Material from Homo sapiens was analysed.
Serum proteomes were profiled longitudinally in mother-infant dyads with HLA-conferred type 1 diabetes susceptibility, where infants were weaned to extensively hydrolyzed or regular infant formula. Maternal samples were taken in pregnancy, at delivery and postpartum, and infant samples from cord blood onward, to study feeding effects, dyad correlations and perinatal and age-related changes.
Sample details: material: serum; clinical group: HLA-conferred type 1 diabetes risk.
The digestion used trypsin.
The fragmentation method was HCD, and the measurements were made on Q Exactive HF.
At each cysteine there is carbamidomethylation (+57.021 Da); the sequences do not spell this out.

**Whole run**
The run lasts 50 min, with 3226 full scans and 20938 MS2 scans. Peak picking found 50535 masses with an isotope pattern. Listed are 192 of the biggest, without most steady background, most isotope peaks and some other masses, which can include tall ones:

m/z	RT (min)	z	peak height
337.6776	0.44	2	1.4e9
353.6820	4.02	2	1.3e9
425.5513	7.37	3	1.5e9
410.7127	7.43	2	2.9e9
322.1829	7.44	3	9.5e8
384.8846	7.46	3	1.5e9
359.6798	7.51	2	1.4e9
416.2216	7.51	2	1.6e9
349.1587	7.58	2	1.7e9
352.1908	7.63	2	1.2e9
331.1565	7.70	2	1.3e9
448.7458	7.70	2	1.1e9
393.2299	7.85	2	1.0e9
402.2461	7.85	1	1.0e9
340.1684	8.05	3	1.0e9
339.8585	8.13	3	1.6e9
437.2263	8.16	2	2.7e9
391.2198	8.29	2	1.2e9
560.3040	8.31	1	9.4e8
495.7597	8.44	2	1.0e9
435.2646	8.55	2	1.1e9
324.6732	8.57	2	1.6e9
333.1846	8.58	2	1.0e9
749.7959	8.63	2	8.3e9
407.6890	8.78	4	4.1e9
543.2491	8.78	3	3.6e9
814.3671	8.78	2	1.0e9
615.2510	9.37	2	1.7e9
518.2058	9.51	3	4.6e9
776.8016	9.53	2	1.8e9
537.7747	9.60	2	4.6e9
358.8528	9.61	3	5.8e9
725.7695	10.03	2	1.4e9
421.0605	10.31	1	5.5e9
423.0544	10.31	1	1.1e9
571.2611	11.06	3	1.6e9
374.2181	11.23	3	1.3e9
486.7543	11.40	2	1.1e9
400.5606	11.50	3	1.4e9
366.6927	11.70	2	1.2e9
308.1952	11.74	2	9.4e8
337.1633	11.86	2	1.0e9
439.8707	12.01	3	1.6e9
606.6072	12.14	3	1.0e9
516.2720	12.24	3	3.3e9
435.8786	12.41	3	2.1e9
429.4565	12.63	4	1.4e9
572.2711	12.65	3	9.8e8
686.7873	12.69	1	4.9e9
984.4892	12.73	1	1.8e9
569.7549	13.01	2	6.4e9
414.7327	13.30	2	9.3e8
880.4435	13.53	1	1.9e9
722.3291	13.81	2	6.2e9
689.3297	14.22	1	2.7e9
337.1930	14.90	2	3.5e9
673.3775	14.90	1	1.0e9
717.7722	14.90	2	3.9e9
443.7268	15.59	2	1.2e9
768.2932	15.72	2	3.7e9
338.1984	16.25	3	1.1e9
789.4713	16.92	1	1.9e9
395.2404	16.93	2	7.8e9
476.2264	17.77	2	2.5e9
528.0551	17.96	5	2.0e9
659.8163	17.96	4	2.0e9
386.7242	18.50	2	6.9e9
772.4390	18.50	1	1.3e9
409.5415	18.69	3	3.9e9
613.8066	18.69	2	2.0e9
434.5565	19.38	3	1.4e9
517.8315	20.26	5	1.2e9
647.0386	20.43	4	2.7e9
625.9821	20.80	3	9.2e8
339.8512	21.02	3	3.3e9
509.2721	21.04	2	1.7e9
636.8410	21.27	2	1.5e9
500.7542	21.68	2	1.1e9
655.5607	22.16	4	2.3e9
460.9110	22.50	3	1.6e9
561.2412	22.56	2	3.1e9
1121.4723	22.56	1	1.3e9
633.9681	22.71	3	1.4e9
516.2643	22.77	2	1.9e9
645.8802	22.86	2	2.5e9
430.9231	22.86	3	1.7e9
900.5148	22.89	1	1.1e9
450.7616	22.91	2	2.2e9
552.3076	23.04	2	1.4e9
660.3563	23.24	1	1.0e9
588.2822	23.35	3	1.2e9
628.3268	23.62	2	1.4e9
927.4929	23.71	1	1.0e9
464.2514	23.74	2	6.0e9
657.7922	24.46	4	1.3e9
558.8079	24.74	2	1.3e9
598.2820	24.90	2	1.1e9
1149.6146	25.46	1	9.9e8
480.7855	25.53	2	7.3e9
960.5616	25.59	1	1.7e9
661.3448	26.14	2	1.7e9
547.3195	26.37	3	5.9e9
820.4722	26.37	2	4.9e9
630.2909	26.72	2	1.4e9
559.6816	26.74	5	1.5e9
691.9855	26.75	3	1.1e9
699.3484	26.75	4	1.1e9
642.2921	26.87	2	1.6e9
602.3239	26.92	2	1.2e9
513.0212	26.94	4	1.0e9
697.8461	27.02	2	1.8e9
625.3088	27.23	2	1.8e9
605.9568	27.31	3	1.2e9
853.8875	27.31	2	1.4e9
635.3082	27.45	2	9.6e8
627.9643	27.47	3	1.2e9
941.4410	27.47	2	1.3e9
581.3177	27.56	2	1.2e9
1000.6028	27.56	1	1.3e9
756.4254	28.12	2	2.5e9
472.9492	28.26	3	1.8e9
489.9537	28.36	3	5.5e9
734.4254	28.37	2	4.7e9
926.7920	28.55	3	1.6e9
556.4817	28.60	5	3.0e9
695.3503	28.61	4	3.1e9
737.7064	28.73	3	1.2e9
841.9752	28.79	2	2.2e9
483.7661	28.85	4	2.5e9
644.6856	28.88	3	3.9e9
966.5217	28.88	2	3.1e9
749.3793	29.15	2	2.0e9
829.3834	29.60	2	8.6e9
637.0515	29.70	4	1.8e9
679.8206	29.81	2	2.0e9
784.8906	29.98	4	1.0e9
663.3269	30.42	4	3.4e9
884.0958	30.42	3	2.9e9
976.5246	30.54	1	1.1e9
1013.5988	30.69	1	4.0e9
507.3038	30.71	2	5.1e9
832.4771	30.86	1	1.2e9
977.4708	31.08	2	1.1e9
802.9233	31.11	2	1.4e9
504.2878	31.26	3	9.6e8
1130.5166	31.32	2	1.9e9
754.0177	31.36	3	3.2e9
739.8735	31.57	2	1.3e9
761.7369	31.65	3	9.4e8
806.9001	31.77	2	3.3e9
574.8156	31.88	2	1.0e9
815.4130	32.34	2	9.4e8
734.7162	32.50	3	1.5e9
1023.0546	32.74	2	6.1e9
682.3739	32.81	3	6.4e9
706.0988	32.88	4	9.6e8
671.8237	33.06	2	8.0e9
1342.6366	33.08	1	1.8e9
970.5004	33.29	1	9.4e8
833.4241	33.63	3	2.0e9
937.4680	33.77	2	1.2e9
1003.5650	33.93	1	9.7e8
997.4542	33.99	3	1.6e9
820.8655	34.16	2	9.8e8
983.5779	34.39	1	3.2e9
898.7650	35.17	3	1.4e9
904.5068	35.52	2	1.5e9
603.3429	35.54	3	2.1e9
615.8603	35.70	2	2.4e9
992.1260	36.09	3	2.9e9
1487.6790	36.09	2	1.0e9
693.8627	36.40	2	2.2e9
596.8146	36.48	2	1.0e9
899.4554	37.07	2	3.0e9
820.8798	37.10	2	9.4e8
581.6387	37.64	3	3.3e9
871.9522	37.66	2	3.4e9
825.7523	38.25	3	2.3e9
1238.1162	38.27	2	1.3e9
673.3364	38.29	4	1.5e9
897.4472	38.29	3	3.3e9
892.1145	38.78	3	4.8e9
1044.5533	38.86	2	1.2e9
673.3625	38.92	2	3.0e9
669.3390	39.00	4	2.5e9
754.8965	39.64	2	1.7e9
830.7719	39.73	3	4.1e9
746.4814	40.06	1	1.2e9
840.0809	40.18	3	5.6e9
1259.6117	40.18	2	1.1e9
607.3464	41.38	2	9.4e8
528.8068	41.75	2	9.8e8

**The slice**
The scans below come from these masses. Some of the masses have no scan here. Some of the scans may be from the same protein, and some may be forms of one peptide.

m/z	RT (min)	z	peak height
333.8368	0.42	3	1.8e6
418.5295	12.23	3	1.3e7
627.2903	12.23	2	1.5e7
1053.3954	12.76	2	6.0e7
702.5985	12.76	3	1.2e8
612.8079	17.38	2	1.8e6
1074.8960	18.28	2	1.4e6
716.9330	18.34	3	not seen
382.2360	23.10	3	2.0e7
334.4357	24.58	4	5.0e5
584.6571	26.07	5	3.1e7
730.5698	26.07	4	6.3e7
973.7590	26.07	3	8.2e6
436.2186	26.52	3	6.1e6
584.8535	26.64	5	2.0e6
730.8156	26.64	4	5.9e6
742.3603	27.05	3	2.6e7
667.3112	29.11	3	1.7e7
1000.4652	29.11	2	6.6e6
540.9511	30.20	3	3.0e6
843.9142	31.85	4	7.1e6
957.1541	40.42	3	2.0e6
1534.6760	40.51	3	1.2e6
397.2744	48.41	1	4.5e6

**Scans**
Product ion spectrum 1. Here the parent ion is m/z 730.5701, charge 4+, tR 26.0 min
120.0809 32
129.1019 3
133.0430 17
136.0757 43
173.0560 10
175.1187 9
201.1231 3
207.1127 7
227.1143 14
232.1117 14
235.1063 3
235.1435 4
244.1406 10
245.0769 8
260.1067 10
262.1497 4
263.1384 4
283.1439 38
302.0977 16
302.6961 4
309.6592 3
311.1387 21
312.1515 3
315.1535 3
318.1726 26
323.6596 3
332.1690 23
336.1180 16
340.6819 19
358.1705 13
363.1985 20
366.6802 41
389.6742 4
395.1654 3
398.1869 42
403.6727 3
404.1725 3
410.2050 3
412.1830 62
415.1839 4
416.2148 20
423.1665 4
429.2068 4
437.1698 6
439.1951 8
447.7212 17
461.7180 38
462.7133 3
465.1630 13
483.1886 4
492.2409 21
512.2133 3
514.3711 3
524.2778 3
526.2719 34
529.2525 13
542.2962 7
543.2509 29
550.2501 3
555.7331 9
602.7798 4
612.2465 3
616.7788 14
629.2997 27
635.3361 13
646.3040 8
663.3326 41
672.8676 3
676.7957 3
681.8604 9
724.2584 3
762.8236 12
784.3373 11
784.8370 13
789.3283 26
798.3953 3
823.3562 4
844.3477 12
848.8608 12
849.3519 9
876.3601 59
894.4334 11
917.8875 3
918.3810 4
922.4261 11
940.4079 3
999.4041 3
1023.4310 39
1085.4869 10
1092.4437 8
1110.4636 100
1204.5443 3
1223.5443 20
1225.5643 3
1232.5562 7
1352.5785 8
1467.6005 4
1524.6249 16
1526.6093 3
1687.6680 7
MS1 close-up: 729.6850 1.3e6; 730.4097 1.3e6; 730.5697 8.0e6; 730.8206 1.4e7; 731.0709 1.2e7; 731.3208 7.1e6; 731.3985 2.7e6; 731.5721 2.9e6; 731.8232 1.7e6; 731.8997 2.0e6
Matched peaks:
175.12  y1+ +R
262.15  y2+ +S
363.20  y3+ +T
492.24  y4+ +E
629.30  y5+ +H
315.15  y5++
789.33  y6+ +C
395.17  y6++
876.36  y7+ +S
1023.43  y8+ +F
512.21  y8++
1110.46  y9+ +S
555.73  y9++
1223.54  y10+ +I
1352.58  y11+ +E
676.80  y11++
1467.60  y12+ +D
1524.62  y13+ +G
762.82  y13++
844.35  y14++ +Y
917.89  y15++ +F
999.40  y16++ +Y
244.14  b2+ +SR
526.27  b5+ +PAN
663.33  b6+ +H
332.17  b6++
823.36  b7+ +C
412.18  b7++
922.43  b8+ +V
461.72  b8++
1085.49  b9+ +Y
543.25  b9++
1232.56  b10+ +F
616.78  b10++
784.34  b13++ +YGD
848.86  b14++ +E
1092.44  y9-H2O+
227.11  b2-NH3+
646.30  b6-NH3+
323.66  b6-NH3++
403.67  b7-NH3++
940.41  b16-NH3++
635.34  a6+
894.43  a8+
173.06  int(GD)
201.12  int(IS)
207.11  int(SF-CO)
232.11  int(CV-CO)
235.11  int(SF)
235.14  int(VY-CO)
245.08  int(DE)
260.11  int(CV)
263.14  int(VY)
283.14  int(YF-CO)
302.10  int(GDE)
311.14  int(YF)
336.12  int(YGD)
410.21  int(VYF)
415.18  int(GDEI)
423.17  int(CVY)
465.16  int(YGDE)
483.19  int(FYGD)
120.08  Imm-F
133.04  Imm-C(cam)
136.08  Imm-Y
784.84  b13++ 13C
918.38  y15++ 13C
Proposed peptide: SRPANHCVYFYGDEISFSCHETSR
Estimated confidence: 0.99
Other candidates: nothing close

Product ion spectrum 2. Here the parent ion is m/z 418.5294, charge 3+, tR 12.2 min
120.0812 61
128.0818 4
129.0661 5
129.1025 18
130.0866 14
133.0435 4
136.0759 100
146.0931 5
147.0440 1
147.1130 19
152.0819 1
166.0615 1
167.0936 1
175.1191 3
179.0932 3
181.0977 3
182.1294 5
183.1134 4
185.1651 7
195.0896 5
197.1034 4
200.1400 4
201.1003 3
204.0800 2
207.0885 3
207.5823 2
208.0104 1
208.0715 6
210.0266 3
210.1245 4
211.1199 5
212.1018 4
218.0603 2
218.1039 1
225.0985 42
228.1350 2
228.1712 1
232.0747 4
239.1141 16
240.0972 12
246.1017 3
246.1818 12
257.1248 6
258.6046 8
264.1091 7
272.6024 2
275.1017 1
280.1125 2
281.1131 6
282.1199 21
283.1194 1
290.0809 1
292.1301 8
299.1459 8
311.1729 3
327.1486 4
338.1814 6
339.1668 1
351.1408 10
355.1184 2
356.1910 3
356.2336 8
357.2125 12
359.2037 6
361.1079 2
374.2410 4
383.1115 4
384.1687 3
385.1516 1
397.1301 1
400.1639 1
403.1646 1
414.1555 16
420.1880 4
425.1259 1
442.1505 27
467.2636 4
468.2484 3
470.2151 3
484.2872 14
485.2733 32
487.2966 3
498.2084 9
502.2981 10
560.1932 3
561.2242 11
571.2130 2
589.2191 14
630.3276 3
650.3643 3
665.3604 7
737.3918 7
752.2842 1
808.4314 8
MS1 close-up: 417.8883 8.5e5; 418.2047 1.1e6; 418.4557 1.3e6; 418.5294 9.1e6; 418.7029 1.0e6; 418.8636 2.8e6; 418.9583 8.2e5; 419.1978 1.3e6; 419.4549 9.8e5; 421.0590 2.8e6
Matched peaks:
147.11  y1+ +K
246.18  y2+ +V
374.24  y3+ +Q
502.30  y4+ +Q
665.36  y5+ +Y
225.10  b2+ +SH
282.12  b3+ +G
442.15  b4+ +C
589.22  b5+ +F
752.28  b6+ +Y
129.10  y1-H2O+
130.09  y1-NH3+
228.17  y2-H2O+
357.21  y3-NH3+
484.29  y4-H2O+
485.27  y4-NH3+
207.09  b2-H2O+
264.11  b3-H2O+
571.21  b5-H2O+
197.10  a2+
414.16  a4+
561.22  a5+
167.09  int(HG-CO)
195.09  int(HG)
200.14  int(QV-CO)
218.06  int(GC)
228.14  int(QV)
257.12  int(QQ)
292.13  int(YQ)
355.12  int(HGC)
356.19  int(QQV)
420.19  int(YQQ)
120.08  Imm-F
133.04  Imm-C(cam)
136.08  Imm-Y
Proposed peptide: SHGCFYQQVK
Estimated confidence: 0.99
Other candidates: nothing close

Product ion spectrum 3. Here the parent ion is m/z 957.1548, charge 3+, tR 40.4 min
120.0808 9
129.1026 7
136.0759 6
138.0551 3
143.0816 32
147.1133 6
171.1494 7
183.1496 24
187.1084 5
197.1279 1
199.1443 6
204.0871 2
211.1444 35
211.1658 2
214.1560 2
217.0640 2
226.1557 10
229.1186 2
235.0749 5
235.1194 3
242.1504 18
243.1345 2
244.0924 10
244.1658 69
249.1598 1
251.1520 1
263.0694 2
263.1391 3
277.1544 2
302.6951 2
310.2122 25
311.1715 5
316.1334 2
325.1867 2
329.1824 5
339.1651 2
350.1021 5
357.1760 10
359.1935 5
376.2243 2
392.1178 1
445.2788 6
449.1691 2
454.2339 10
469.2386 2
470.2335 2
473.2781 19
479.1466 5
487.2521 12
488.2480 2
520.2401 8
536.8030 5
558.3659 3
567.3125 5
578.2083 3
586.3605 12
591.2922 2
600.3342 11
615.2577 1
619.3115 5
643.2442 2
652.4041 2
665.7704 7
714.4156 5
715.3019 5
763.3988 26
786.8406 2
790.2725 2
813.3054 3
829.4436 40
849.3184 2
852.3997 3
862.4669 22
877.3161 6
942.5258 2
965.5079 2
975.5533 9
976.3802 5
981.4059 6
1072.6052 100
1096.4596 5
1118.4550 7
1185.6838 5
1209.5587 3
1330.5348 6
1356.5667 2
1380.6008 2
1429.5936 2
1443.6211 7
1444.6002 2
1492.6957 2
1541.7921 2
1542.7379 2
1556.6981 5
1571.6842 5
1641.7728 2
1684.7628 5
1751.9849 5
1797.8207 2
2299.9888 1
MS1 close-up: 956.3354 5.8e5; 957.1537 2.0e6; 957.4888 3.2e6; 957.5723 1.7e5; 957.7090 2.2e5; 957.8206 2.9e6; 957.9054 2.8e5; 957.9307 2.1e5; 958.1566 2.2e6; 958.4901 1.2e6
Matched peaks:
147.11  y1+ +K
244.17  y2+ +P
359.19  y3+ +D
487.25  y4+ +Q
600.33  y5+ +I
763.40  y6+ +Y
862.47  y7+ +V
975.55  y8+ +L
1072.61  y9+ +P
536.80  y9++
1185.68  y10+ +I
714.42  y12++ +EL
1751.98  y15+ +PLN
143.08  b1+ +(carb)-V
242.15  b2+ +V
329.18  b3+ +S
981.41  b8+
1118.46  b9+ +H
1571.68  b13+
1684.76  b14+ +L
129.10  y1-H2O+
226.16  y2-H2O+
469.24  y4-H2O+
311.17  b3-H2O+
214.16  a2+
183.15  int(PL-CO)
187.11  int(VS)
211.14  int(PL)
217.06  int(SM(ox)-H2O)
235.07  int(SM(ox))
235.12  int(HP)
243.13  int(EL)
244.09  int(EN)
249.16  int(YI-CO)
263.07  int(M(ox)D)
263.14  int(VY)
277.15  int(YI)
310.21  int(PLV)
325.19  int(PLN)
339.17  int(LNE-H2O)
350.10  int(SM(ox)D)
357.18  int(LNE)
376.22  int(LVY)
449.17  int(VSM(ox)D)
473.28  int(PLVY)
479.15  int(SM(ox)DE)
520.24  int(YIQD)
567.31  int(PLNEL)
586.36  int(PLVYI)
120.08  Imm-F
136.08  Imm-Y
Proposed peptide: (carb)-VVSM(ox)DENFHPLNELIPLVYIQDPK
Estimated confidence: 0.85
Other candidates: nothing close

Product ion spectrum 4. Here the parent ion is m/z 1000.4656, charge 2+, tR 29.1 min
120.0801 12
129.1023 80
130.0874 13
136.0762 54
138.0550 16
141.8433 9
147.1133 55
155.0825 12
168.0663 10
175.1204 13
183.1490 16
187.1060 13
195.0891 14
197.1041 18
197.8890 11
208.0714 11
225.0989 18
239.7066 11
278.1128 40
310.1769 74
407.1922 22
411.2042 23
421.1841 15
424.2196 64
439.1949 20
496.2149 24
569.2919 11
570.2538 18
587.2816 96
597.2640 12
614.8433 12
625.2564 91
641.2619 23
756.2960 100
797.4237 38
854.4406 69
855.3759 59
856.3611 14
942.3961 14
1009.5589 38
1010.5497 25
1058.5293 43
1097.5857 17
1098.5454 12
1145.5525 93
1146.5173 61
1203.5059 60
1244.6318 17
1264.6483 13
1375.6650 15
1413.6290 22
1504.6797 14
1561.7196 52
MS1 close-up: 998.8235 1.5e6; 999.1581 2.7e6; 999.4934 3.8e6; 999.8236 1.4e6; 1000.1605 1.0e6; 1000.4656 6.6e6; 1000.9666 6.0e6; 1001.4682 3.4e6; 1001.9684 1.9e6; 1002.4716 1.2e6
Matched peaks:
147.11  y1+ +K
310.18  y2+ +Y
424.22  y3+ +N
587.28  y4+ +Y
797.42  y6+ +PI
854.44  y7+ +G
1058.53  y9+ +GF
1145.55  y10+ +S
1244.63  y11+ +V
1375.67  y12+ +M
1561.72  y14+ +GE
439.19  b4+
496.21  b5+ +G
625.26  b6+ +E
756.30  b7+ +M
855.38  b8+ +V
942.40  b9+ +S
1203.51  b12+ +GFG
1413.63  b14+ +PI
129.10  y1-H2O+
130.09  y1-NH3+
407.19  y3-NH3+
570.25  y4-NH3+
421.18  b4-H2O+
187.11  a2+
597.26  a6+
155.08  int(GP)
195.09  int(HG)
197.10  int(SH-CO)
225.10  int(SH)
278.11  int(YN)
120.08  Imm-F
136.08  Imm-Y
Proposed peptide: DVSHGEMVSGFGPIYNYK
Estimated confidence: 0.99
Other candidates: nothing close

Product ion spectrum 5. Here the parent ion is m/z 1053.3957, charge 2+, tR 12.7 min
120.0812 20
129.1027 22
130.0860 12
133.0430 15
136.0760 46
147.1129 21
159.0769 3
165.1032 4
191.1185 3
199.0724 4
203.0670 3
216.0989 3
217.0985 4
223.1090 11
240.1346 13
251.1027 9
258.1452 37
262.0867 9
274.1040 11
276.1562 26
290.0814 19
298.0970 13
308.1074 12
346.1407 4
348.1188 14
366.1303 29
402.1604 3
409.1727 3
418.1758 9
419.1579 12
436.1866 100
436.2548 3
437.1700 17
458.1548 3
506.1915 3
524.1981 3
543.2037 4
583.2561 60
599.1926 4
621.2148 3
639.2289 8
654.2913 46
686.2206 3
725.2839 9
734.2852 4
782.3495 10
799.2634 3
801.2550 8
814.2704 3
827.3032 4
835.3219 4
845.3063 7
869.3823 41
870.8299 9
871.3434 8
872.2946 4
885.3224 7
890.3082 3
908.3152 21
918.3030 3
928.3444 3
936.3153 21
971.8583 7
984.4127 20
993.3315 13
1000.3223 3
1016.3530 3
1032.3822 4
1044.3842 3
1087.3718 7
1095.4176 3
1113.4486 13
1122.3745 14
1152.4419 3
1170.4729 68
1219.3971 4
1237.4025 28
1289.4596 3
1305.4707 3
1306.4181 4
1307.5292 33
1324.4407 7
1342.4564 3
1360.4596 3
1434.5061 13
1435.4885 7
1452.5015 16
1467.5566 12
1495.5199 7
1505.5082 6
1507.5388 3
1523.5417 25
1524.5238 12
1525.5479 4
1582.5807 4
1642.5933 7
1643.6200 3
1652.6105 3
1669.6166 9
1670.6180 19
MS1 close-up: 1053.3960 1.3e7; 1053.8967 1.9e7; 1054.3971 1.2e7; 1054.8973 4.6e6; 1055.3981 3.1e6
Matched peaks:
147.11  y1+ +K
276.16  y2+ +E
436.19  y3+ +C
583.26  y4+ +F
654.29  y5+ +A
782.35  y6+ +Q
869.38  y7+ +S
984.41  y8+ +D
1113.45  y9+ +E
1170.47  y10+ +G
1307.53  y11+ +H
1467.56  y12+ +C
734.29  y12++
1582.58  y13+ +D
1669.62  y14+ +S
835.32  y14++
870.83  y15++ +A
928.34  y16++ +D
971.86  y17++ +S
251.10  b2+ +YS
366.13  b3+ +D
437.17  b4+ +A
524.20  b5+ +S
639.23  b6+ +D
799.26  b7+ +C
936.32  b8+ +H
993.33  b9+ +G
1122.37  b10+ +E
1237.40  b11+ +D
1324.44  b12+ +S
1452.50  b13+ +Q
1523.54  b14+ +A
1670.62  b15+ +F
129.10  y1-H2O+
130.09  y1-NH3+
258.15  y2-H2O+
418.18  y3-H2O+
1152.44  y10-H2O+
725.28  y12-H2O++
348.12  b3-H2O+
419.16  b4-H2O+
506.19  b5-H2O+
621.21  b6-H2O+
918.30  b8-H2O+
1219.40  b11-H2O+
1306.42  b12-H2O+
1434.51  b13-H2O+
1435.49  b13-NH3+
1505.51  b14-H2O+
1652.61  b15-H2O+
827.30  b15-NH3++
223.11  a2+
409.17  a4+
908.32  a8+
1044.38  p-H2O++
159.08  int(AS)
203.07  int(SD)
216.10  int(SQ)
262.09  int(CE-CO)
274.10  int(SDA)
290.08  int(CE)
298.10  int(CH)
308.11  int(FC)
402.16  int(DSQA)
120.08  Imm-F
133.04  Imm-C(cam)
136.08  Imm-Y
Proposed peptide: YSDASDCHGEDSQAFCEK
Estimated confidence: 0.99
Other candidates: nothing close

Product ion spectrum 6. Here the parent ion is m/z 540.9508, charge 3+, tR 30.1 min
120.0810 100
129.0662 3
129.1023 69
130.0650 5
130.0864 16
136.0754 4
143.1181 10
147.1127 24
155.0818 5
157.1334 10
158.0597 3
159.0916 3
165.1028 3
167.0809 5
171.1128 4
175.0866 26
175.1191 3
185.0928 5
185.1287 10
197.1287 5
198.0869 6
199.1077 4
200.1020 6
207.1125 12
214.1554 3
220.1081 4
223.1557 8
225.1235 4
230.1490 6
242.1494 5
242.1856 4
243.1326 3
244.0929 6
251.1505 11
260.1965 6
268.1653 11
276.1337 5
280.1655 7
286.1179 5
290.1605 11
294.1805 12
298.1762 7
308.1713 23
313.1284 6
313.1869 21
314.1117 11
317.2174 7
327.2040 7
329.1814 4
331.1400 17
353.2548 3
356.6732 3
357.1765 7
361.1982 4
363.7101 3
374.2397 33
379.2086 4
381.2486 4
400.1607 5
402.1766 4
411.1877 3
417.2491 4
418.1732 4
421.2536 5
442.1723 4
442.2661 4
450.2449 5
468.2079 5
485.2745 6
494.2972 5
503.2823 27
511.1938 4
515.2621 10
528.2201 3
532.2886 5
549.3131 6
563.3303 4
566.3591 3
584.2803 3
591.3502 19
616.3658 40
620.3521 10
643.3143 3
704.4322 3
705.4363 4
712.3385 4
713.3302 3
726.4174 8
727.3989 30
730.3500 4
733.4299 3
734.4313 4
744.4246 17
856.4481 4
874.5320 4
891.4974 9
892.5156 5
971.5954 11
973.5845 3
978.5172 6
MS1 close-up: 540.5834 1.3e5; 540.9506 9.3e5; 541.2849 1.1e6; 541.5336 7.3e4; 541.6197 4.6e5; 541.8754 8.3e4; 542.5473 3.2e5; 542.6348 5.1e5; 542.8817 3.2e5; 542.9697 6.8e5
Matched peaks:
147.11  y1+ +K
260.20  y2+ +L
317.22  y3+ +G
374.24  y4+ +G
503.28  y5+ +E
616.37  y6+ +L
744.42  y7+ +Q
891.50  y8+ +F
978.52  y9+ +S
185.13  b2+ +IA
313.19  b3+ +Q
515.26  b4+ +W(ox)
643.31  b5+ +Q
730.35  b6+ +S
129.10  y1-H2O+
130.09  y1-NH3+
242.19  y2-H2O+
485.27  y5-H2O+
726.42  y7-H2O+
727.40  y7-NH3+
363.71  y7-H2O++
712.34  b6-H2O+
713.33  b6-NH3+
157.13  a2+
143.12  int(GL-CO)
171.11  int(GL)
200.10  int(AQ)
214.16  int(QL-CO)
225.12  int(LE-H2O)
242.15  int(QL)
243.13  int(LE)
244.09  int(EGG)
276.13  int(FQ)
331.14  int(QW(ox))
357.18  int(LEGG)
400.16  int(W(ox)QS-H2O)
402.18  int(AQW(ox))
418.17  int(W(ox)QS)
120.08  Imm-F
159.09  Imm-W
Proposed peptide: IAQW(ox)QSFQLEGGLK
Estimated confidence: 0.75
Other candidates: nothing close

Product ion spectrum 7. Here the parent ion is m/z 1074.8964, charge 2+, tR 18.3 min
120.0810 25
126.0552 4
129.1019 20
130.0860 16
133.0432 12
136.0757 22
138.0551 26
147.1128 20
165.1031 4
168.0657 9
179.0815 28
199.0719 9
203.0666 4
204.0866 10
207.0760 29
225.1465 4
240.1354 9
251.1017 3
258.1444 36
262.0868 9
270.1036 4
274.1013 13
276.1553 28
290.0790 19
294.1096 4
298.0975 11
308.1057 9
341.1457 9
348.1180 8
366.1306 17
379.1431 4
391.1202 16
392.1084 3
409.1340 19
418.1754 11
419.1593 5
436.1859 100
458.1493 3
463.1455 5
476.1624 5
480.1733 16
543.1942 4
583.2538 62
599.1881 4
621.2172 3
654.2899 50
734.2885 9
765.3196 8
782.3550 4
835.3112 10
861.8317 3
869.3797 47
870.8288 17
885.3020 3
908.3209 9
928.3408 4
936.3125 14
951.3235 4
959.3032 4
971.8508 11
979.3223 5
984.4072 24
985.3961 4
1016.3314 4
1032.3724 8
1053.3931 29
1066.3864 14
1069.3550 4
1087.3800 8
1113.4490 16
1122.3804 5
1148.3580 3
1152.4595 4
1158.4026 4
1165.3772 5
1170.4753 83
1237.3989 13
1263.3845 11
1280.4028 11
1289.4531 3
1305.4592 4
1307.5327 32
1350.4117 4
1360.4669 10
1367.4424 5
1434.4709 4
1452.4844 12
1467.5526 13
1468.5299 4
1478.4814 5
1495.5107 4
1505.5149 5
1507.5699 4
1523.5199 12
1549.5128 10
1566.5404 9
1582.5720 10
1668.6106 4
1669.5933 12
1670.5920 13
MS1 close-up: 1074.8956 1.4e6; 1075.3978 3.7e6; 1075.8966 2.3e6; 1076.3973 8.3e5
Compared with scan 5, the neutral mass is about 43.00 Da heavier. The peaks in common include scan 5's y12+, y12++, y13+, y14+, y14++, y15++, y16++ and y17++. Moved by the same mass: scan 5's b2+ to 294.11, b3+ to 409.13, b4+ to 480.17, b8+ to 979.32, b10+ to 1165.38.
Matched peaks:
147.11  y1+ +K
276.16  y2+ +E
436.19  y3+ +C
583.25  y4+ +F
654.29  y5+ +A
782.36  y6+ +Q
869.38  y7+ +S
984.41  y8+ +D
1113.45  y9+ +E
1170.48  y10+ +G
1307.53  y11+ +H
1467.55  y12+ +C
734.29  y12++
1582.57  y13+ +D
1669.59  y14+ +S
835.31  y14++
870.83  y15++ +A
928.34  y16++ +D
971.85  y17++ +S
207.08  b1+ +(carb)-Y
294.11  b2+ +S
409.13  b3+ +D
480.17  b4+ +A
979.32  b8+
1165.38  b10+ +GE
1280.40  b11+ +D
1367.44  b12+ +S
1495.51  b13+ +Q
1566.54  b14+ +A
129.10  y1-H2O+
130.09  y1-NH3+
258.14  y2-H2O+
418.18  y3-H2O+
419.16  y3-NH3+
765.32  y6-NH3+
1152.46  y10-H2O+
861.83  y15-H2O++
391.12  b3-H2O+
1478.48  b13-NH3+
1549.51  b14-NH3+
179.08  a1+
951.32  a8+
1066.39  p-NH3++
203.07  int(SD)
262.09  int(CE-CO)
270.10  int(CH-CO)
274.10  int(SDA)
290.08  int(CE)
298.10  int(CH)
308.11  int(FC)
379.14  int(AFC)
120.08  Imm-F
133.04  Imm-C(cam)
136.08  Imm-Y
1670.59  y14+ 13C
Proposed peptide: (carb)-YSDASDCHGEDSQAFCEK
Estimated confidence: 0.75
Other candidates: nothing close

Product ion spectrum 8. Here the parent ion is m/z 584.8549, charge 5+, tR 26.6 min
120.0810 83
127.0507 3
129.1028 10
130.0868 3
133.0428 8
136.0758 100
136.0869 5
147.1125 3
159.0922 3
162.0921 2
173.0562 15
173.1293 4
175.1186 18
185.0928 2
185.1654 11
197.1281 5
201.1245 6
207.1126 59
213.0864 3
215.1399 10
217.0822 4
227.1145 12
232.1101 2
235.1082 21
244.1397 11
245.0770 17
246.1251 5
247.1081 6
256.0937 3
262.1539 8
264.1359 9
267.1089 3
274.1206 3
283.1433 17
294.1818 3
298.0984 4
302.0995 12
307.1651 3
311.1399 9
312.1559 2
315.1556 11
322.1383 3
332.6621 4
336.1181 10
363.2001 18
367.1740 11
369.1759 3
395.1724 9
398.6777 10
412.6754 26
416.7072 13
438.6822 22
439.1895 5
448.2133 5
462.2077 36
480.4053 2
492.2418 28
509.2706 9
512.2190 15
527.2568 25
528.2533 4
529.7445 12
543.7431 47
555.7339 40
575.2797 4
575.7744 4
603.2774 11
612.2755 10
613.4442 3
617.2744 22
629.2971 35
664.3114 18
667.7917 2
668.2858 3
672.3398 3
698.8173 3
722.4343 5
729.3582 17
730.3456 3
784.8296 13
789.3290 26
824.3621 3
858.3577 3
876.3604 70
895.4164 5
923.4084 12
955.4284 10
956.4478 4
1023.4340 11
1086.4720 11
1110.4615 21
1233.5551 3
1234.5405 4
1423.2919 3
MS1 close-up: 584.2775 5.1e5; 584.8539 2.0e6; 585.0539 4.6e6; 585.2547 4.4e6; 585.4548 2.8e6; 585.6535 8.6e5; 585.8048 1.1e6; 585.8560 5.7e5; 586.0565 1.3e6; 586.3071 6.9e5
Against scan 1, the neutral mass is about 0.99 Da heavier. Shared peaks include that scan's y5++, y6+, y6++, y7+, y8+, y8++, y9+ and y9++. Moved by the same mass, divided by the ion's charge: that scan's b5+ to 527.26, b6+ to 664.31, b6++ to 332.66, b7++ to 412.68, b8+ to 923.41.
Matched peaks:
175.12  y1+ +R
262.15  y2+ +S
363.20  y3+ +T
492.24  y4+ +E
629.30  y5+ +H
315.16  y5++
789.33  y6+ +C
395.17  y6++
876.36  y7+ +S
438.68  y7++
1023.43  y8+ +F
512.22  y8++
1110.46  y9+ +S
555.73  y9++
612.28  y10++ +I
244.14  b2+ +SR
527.26  b5+ +PAN(deam)
264.14  b5++
664.31  b6+ +H
332.66  b6++
412.68  b7++ +C
923.41  b8+ +V
462.21  b8++
1086.47  b9+ +Y
543.74  b9++
1233.56  b10+ +F
617.27  b10++
698.82  b11++ +Y
784.83  b13++ +GD
858.36  y7-H2O+
603.28  y10-H2O++
667.79  y11-H2O++
668.29  y11-NH3++
227.11  b2-NH3+
162.09  b3-H2O++
895.42  a8+
173.06  int(GD)
173.13  int(IS-CO)
201.12  int(IS)
207.11  int(SF-CO)
217.08  int(DE-CO)
235.11  int(SF)
245.08  int(DE)
267.11  int(HE)
283.14  int(YF-CO)
298.10  int(HC)
302.10  int(GDE)
311.14  int(YF)
322.14  int(SFS)
336.12  int(YGD)
120.08  Imm-F
133.04  Imm-C(cam)
136.08  Imm-Y
Proposed peptide: SRPAN(deam)HCVYFYGDEISFSCHETSR
Estimated confidence: 0.90
Other candidates: nothing close

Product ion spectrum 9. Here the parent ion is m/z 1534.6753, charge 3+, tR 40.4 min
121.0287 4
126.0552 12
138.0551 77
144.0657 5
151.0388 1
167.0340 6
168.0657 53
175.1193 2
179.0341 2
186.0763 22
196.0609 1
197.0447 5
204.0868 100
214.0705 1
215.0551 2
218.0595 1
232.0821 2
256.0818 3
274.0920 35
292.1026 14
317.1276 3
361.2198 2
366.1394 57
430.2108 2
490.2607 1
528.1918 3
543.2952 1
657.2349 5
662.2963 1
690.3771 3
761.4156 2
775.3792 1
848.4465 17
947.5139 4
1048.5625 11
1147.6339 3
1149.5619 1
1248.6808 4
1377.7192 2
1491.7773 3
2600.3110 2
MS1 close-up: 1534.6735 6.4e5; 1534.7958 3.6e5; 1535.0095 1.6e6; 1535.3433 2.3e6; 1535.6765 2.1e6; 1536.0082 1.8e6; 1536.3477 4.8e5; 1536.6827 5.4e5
Matched peaks: none
Proposed peptide: no confident match

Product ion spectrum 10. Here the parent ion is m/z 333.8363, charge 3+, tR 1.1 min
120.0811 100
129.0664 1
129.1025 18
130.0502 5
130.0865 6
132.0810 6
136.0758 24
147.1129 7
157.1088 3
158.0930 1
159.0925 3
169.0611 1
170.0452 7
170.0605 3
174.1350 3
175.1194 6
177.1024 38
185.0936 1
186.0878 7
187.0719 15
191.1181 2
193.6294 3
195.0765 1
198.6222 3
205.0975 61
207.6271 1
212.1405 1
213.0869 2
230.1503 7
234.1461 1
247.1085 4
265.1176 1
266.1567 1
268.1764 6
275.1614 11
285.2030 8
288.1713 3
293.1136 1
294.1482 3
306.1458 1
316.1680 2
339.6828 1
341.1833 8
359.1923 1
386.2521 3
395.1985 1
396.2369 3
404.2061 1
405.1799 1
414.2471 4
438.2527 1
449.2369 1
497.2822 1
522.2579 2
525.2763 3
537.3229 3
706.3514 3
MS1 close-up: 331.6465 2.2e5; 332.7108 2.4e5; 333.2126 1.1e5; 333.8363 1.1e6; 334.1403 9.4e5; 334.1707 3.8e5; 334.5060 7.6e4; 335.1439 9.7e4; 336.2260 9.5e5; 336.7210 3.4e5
Matched peaks:
147.11  y1+ +K
294.15  y2+ +M(ox)
285.20  b2+ +RK
414.25  b3+ +E
207.63  b3++
706.35  b5+ +YE
129.10  y1-H2O+
130.09  y1-NH3+
230.15  y2-CH4SO+
359.19  y3-CH4SO+
405.18  y3-H2O+
522.26  y4-CH4SO+
268.18  b2-NH3+
396.24  b3-H2O+
198.62  b3-H2O++
386.25  a3+
136.08  Imm-Y
Proposed peptide: RKEYEM(ox)K
Estimated confidence: 0.98
Other candidates: nothing close

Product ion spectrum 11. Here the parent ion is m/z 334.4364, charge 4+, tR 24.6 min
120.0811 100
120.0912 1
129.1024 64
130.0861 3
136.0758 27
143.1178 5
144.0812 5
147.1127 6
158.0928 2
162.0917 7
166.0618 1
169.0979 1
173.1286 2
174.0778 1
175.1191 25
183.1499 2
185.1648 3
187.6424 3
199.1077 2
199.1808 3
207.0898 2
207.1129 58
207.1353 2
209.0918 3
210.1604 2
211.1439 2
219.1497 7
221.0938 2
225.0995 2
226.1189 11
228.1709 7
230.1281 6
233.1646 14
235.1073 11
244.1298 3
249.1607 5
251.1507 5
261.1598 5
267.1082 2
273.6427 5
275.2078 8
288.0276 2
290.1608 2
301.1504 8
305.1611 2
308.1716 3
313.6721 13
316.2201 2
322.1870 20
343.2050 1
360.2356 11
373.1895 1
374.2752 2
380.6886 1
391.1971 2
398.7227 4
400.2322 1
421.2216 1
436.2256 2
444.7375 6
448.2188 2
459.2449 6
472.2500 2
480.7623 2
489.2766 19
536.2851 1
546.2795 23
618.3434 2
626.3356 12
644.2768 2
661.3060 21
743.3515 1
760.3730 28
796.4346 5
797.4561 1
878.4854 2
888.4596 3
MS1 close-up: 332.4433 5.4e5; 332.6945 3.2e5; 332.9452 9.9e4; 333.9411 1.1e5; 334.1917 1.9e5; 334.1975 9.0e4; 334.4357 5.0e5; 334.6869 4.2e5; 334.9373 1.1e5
Matched peaks:
175.12  y1+ +R
322.19  y2+ +F
459.24  y3+ +H
230.13  y3++
546.28  y4+ +S
273.64  y4++
661.31  y5+ +D
760.37  y6+ +V
380.69  y6++
888.46  y7+ +K
444.74  y7++
158.09  y1-NH3+
305.16  y2-NH3+
644.28  y5-NH3+
743.35  y6-NH3+
436.23  y7-NH3++
173.13  a2+
120.08  Imm-F
Proposed peptide: LSFVKVDSHFR
Estimated confidence: 0.99
Other candidates: nothing close

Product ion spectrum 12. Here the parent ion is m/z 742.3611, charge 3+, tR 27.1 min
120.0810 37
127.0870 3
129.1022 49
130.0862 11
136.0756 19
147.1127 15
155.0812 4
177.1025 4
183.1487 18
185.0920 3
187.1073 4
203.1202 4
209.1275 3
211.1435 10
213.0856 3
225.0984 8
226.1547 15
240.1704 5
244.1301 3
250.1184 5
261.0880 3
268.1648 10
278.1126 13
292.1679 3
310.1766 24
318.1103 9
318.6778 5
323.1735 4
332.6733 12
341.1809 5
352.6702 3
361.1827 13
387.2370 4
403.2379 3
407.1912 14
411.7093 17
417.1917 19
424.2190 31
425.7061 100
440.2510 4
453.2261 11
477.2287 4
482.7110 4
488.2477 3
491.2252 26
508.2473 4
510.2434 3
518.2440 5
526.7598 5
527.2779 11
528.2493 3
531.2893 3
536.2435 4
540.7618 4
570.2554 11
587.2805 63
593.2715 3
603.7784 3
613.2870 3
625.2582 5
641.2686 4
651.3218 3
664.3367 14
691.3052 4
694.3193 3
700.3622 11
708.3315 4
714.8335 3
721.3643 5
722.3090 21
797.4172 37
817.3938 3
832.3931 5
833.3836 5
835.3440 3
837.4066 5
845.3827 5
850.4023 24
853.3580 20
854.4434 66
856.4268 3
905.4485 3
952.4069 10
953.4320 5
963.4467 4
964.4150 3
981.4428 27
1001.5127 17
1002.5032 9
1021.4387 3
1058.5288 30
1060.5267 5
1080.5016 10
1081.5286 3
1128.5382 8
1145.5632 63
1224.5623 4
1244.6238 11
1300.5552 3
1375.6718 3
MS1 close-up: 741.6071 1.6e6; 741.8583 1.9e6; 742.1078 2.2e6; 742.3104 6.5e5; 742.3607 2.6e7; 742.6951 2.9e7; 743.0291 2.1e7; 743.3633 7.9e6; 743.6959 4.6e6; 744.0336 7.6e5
Relative to scan 4, this peptide measures about 225.14 Da heavier. Recurring here: that scan's y3+, y4+, y6+, y7+, y9+, y10+, y11+ and y12+. Shifted by that mass: that scan's b4+ to 664.34 (b6+ here), b5+ to 721.36 (b7+ here), b6+ to 850.40 (b8+ here), b7+ to 981.44 (b9+ here), b8+ to 1080.50 (b10+ here).
Matched peaks:
147.11  y1+ +K
310.18  y2+ +Y
424.22  y3+ +N
587.28  y4+ +Y
700.36  y5+ +I
797.42  y6+ +P
854.44  y7+ +G
1001.51  y8+ +F
1058.53  y9+ +G
1145.56  y10+ +S
1244.62  y11+ +V
1375.67  y12+ +M
226.15  b2+ +KP
341.18  b3+ +D
440.25  b4+ +V
527.28  b5+ +S
664.34  b6+ +H
332.67  b6++
721.36  b7+ +G
361.18  b7++
850.40  b8+ +E
425.71  b8++
981.44  b9+ +M
491.23  b9++
1080.50  b10+ +V
540.76  b10++
1224.56  b12+ +SG
714.83  b14++ +FG
129.10  y1-H2O+
130.09  y1-NH3+
407.19  y3-NH3+
570.26  y4-NH3+
837.41  y7-NH3+
1128.54  y10-NH3+
209.13  b2-NH3+
323.17  b3-H2O+
352.67  b7-NH3++
832.39  b8-H2O+
833.38  b8-NH3+
417.19  b8-NH3++
963.45  b9-H2O+
964.42  b9-NH3+
482.71  b9-NH3++
603.78  b12-H2O++
127.09  int(GP-CO)
155.08  int(GP)
183.15  int(PI-CO)
185.09  int(PD-CO)
187.11  int(VS)
211.14  int(PI)
213.09  int(PD)
225.10  int(SH)
244.13  int(VSG)
250.12  int(YN-CO)
261.09  int(EM)
268.16  int(GPI)
278.11  int(YN)
318.11  int(GEM)
488.25  int(PIYN)
536.24  int(PDVSH)
120.08  Imm-F
136.08  Imm-Y
Proposed peptide: KPDVSHGEMVSGFGPIYNYK
Estimated confidence: 0.99
Other candidates: nothing close

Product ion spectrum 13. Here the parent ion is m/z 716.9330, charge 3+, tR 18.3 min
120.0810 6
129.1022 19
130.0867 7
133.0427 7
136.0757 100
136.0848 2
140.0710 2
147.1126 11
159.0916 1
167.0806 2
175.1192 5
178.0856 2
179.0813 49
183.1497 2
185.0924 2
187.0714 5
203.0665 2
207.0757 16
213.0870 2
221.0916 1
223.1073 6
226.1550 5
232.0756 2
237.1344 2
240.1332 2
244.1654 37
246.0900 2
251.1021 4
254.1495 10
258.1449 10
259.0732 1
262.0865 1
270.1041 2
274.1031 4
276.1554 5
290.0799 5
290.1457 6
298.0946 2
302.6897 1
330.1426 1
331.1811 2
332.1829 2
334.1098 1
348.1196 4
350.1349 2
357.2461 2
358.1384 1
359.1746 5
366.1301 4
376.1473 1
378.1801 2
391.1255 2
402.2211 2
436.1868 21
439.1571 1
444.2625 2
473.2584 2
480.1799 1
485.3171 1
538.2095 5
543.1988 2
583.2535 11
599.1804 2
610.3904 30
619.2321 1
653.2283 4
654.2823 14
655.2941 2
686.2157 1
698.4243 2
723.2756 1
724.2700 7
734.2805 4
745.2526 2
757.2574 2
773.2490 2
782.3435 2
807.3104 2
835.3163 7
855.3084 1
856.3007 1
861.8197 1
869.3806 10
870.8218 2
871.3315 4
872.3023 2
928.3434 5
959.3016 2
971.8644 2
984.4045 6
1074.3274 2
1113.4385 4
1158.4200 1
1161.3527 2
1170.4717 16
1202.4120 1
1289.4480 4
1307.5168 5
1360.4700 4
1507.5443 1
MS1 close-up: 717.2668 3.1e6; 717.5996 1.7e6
Compared with scan 5, the neutral mass is about 43.00 Da heavier. Shared peaks include that scan's y9+, y10+, y11+, y12++, y14++, y15++, y16++ and y17++. Shifted by that mass: scan 5's b4+ to 480.18.
Matched peaks:
147.11  y1+ +K
276.16  y2+ +E
436.19  y3+ +C
583.25  y4+ +F
654.28  y5+ +A
782.34  y6+ +Q
869.38  y7+ +S
984.40  y8+ +D
1113.44  y9+ +E
1170.47  y10+ +G
1307.52  y11+ +H
734.28  y12++ +C
835.32  y14++ +SD
870.82  y15++ +A
928.34  y16++ +D
619.23  y16+++
971.86  y17++ +S
207.08  b1+ +(carb)-Y
480.18  b4+ +SDA
129.10  y1-H2O+
130.09  y1-NH3+
258.14  y2-H2O+
861.82  y15-H2O++
391.13  b3-H2O+
179.08  a1+
187.07  int(DA)
203.07  int(SD)
262.09  int(CE-CO)
274.10  int(SDA)
290.08  int(CE)
298.09  int(CH)
439.16  int(HGED)
120.08  Imm-F
133.04  Imm-C(cam)
136.08  Imm-Y
Proposed peptide: (carb)-YSDASDCHGEDSQAFCEK
Estimated confidence: 0.85
Other candidates: nothing close

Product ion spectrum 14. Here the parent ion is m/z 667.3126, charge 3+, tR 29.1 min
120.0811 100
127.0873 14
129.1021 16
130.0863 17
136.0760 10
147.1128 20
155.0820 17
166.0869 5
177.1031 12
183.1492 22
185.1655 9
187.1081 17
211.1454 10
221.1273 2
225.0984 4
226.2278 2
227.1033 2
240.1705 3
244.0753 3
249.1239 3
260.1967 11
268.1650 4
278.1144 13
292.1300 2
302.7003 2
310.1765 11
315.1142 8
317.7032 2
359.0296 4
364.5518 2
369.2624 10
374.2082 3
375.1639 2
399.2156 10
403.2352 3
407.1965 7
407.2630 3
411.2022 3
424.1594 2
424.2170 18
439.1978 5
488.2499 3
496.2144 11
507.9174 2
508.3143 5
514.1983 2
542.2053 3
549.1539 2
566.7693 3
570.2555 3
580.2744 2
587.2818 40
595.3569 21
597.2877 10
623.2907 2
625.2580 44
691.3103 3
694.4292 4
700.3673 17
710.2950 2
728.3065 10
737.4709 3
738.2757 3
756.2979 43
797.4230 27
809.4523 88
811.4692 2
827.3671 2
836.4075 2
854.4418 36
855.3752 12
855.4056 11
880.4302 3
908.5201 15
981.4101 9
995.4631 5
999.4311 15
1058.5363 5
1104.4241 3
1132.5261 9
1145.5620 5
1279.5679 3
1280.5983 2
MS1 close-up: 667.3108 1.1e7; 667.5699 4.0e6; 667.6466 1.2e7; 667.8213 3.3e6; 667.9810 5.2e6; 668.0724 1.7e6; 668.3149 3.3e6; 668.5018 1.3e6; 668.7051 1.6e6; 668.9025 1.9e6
Same neutral mass as scan 4, in a different charge state and at about the same time. The peaks in common include scan 4's y1+, y2+, y3+, y4+, y6+, y7+, y9+ and y10+.
Matched peaks:
147.11  y1+ +K
310.18  y2+ +Y
424.22  y3+ +N
587.28  y4+ +Y
700.37  y5+ +I
797.42  y6+ +P
399.22  y6++
854.44  y7+ +G
1058.54  y9+ +GF
1145.56  y10+ +S
439.20  b4+
496.21  b5+ +G
625.26  b6+ +E
756.30  b7+ +M
855.38  b8+ +V
999.43  b10+ +SG
129.10  y1-H2O+
130.09  y1-NH3+
407.20  y3-NH3+
570.26  y4-NH3+
981.41  b10-H2O+
187.11  a2+
411.20  a4+
728.31  a7+
827.37  a8+
127.09  int(GP-CO)
155.08  int(GP)
183.15  int(PI-CO)
211.15  int(PI)
225.10  int(SH)
268.17  int(GPI)
278.11  int(YN)
292.13  int(SGF)
374.21  int(PIY)
488.25  int(PIYN)
120.08  Imm-F
136.08  Imm-Y
Proposed peptide: DVSHGEMVSGFGPIYNYK
Estimated confidence: 0.99
Other candidates: nothing close

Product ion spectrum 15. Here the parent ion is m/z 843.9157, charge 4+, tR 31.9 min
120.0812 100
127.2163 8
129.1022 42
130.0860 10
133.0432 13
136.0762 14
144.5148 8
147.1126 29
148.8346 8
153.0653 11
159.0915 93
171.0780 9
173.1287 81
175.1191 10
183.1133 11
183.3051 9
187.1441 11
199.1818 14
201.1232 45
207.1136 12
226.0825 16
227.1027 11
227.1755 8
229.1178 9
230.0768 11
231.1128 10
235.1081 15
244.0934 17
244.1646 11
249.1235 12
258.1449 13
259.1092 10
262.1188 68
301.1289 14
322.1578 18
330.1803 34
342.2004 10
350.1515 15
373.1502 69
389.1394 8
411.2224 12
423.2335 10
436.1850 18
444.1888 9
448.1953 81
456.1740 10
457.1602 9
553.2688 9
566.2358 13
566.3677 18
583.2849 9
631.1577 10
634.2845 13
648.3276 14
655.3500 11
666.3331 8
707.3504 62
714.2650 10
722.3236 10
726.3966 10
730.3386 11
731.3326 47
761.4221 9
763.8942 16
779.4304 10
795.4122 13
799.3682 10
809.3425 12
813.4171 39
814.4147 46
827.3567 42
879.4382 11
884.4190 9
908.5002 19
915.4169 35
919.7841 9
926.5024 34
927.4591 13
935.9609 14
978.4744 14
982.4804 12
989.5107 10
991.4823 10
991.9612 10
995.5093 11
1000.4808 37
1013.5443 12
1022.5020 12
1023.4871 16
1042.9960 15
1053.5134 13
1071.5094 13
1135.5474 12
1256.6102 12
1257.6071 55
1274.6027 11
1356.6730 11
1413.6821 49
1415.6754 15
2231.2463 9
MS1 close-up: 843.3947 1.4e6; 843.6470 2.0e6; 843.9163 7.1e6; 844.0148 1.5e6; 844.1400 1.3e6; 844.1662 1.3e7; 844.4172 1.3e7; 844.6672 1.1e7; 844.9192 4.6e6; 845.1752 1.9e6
Matched peaks:
147.11  y1+ +K
436.19  y3+ +CE
634.28  y5+ +PT
731.33  y6+ +P
915.42  y8+ +PS
1071.51  y9+ +R
1257.61  y10+ +W
1356.67  y11+ +V
1413.68  y12+ +G
707.35  y12++
763.89  y13++ +I
814.41  y14++ +T
935.96  y16++ +NE
1000.48  y17++ +E
235.11  b2+ +FS
655.35  b6+
726.40  b7+ +A
813.42  b8+ +S
926.50  b9+ +I
1013.54  b10+ +S
1274.60  b12+ +CT
129.10  y1-H2O+
130.09  y1-NH3+
258.14  y2-H2O+
1053.51  y9-H2O+
927.46  y16-NH3++
991.48  y17-H2O++
991.96  y17-NH3++
330.18  b3-H2O+
795.41  b8-H2O+
908.50  b9-H2O+
1256.61  b12-H2O+
207.11  a2+
173.13  int(SL-CO)
183.11  int(SL-H2O)
199.18  int(LL-CO)
201.12  int(SL)
226.08  int(EN-H2O)
227.18  int(LL)
229.12  int(VE)
244.09  int(EN)
120.08  Imm-F
133.04  Imm-C(cam)
159.09  Imm-W
Proposed peptide: FSLLGHASISCTVENETIGVWRPSPPTCEK
Estimated confidence: 0.99
Other candidates: nothing close

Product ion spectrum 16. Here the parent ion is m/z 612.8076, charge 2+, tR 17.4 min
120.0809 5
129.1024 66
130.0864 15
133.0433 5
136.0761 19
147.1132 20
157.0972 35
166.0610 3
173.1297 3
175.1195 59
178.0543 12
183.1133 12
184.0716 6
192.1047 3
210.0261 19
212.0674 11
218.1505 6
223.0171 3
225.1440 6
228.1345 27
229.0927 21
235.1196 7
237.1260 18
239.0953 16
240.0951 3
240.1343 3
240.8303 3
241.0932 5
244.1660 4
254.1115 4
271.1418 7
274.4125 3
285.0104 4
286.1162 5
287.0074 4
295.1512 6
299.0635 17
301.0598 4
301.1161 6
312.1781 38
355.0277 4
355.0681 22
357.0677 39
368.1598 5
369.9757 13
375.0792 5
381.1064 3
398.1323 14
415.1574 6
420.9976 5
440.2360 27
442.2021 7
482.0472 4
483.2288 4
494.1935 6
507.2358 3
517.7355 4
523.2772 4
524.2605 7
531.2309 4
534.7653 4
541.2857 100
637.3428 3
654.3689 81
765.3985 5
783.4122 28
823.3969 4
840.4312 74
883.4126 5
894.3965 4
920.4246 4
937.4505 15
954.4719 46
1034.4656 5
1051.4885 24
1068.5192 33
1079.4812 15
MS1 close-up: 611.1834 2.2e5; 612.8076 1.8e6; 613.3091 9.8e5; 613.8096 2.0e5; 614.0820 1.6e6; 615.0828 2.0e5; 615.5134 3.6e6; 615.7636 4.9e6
Matched peaks:
175.12  y1+ +R
312.18  y2+ +H
440.24  y3+ +Q
541.29  y4+ +T
654.37  y5+ +I
783.41  y6+ +E
840.43  y7+ +G
954.47  y8+ +N
1068.52  y9+ +N
534.77  y9++
157.10  b1+ +(carb)-L
271.14  b2+ +N
442.20  b4+ +NG
295.15  y2-NH3+
523.28  y4-H2O+
524.26  y4-NH3+
637.34  y5-NH3+
765.40  y6-H2O+
823.40  y7-NH3+
937.45  y8-NH3+
1051.49  y9-NH3+
254.11  b2-NH3+
368.16  b3-NH3+
129.10  a1+
229.09  int(NN)
286.12  int(NNG)
301.12  int(NGE)
415.16  int(NNGE)
Proposed peptide: (carb)-LNNGEITQHR
Estimated confidence: 0.90
Other candidates: nothing close

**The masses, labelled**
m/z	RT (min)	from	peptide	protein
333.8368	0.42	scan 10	RKEYEM(ox)K	A2M (or a close relative)
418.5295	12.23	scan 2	SHGCFYQQVK	A2M
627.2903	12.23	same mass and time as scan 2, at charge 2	SHGCFYQQVK	A2M
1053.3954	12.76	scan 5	YSDASDCHGEDSQAFCEK	A2M
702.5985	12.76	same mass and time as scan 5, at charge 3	YSDASDCHGEDSQAFCEK	A2M
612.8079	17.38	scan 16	(carb)-LNNGEITQHR	C4BPA
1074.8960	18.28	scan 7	(carb)-YSDASDCHGEDSQAFCEK (uncertain)	A2M, if the peptide is right
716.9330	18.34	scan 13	(carb)-YSDASDCHGEDSQAFCEK	A2M
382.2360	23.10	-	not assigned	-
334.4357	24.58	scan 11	LSFVKVDSHFR	A2M
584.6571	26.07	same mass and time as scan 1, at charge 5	SRPANHCVYFYGDEISFSCHETSR	C4BPA
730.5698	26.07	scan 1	SRPANHCVYFYGDEISFSCHETSR	C4BPA
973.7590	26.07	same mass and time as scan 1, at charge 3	SRPANHCVYFYGDEISFSCHETSR	C4BPA
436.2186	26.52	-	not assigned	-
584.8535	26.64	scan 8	SRPAN(deam)HCVYFYGDEISFSCHETSR	C4BPA
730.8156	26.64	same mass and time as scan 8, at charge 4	SRPAN(deam)HCVYFYGDEISFSCHETSR	C4BPA
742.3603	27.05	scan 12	KPDVSHGEMVSGFGPIYNYK	C4BPA
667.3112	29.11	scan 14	DVSHGEMVSGFGPIYNYK	C4BPA
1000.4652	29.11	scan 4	DVSHGEMVSGFGPIYNYK	C4BPA
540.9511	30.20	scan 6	IAQW(ox)QSFQLEGGLK (uncertain)	A2M, if the peptide is right
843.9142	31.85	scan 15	FSLLGHASISCTVENETIGVWRPSPPTCEK	C4BPA
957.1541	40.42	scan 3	(carb)-VVSM(ox)DENFHPLNELIPLVYIQDPK	A2M
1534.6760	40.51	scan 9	not assigned	-
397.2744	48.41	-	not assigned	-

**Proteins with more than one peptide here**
- Scans 1, 4, 8, 12, 14, 15 and 16: 5 peptides of C4b-binding protein alpha chain (C4BPA, P04003). These scans cover residues 207-236, 241-260, 370-379 and 381-404 of its 597 residues.
- Scans 2, 3, 5, 10, 11 and 13: 5 peptides of Alpha-2-macroglobulin (A2M, P01023). These scans cover residues 148-171, 272-289, 296-305, 313-319 and 350-360 of its 1474 residues. 1 of the peptides could also come from a close relative. Scans 6 and 7 may belong here too.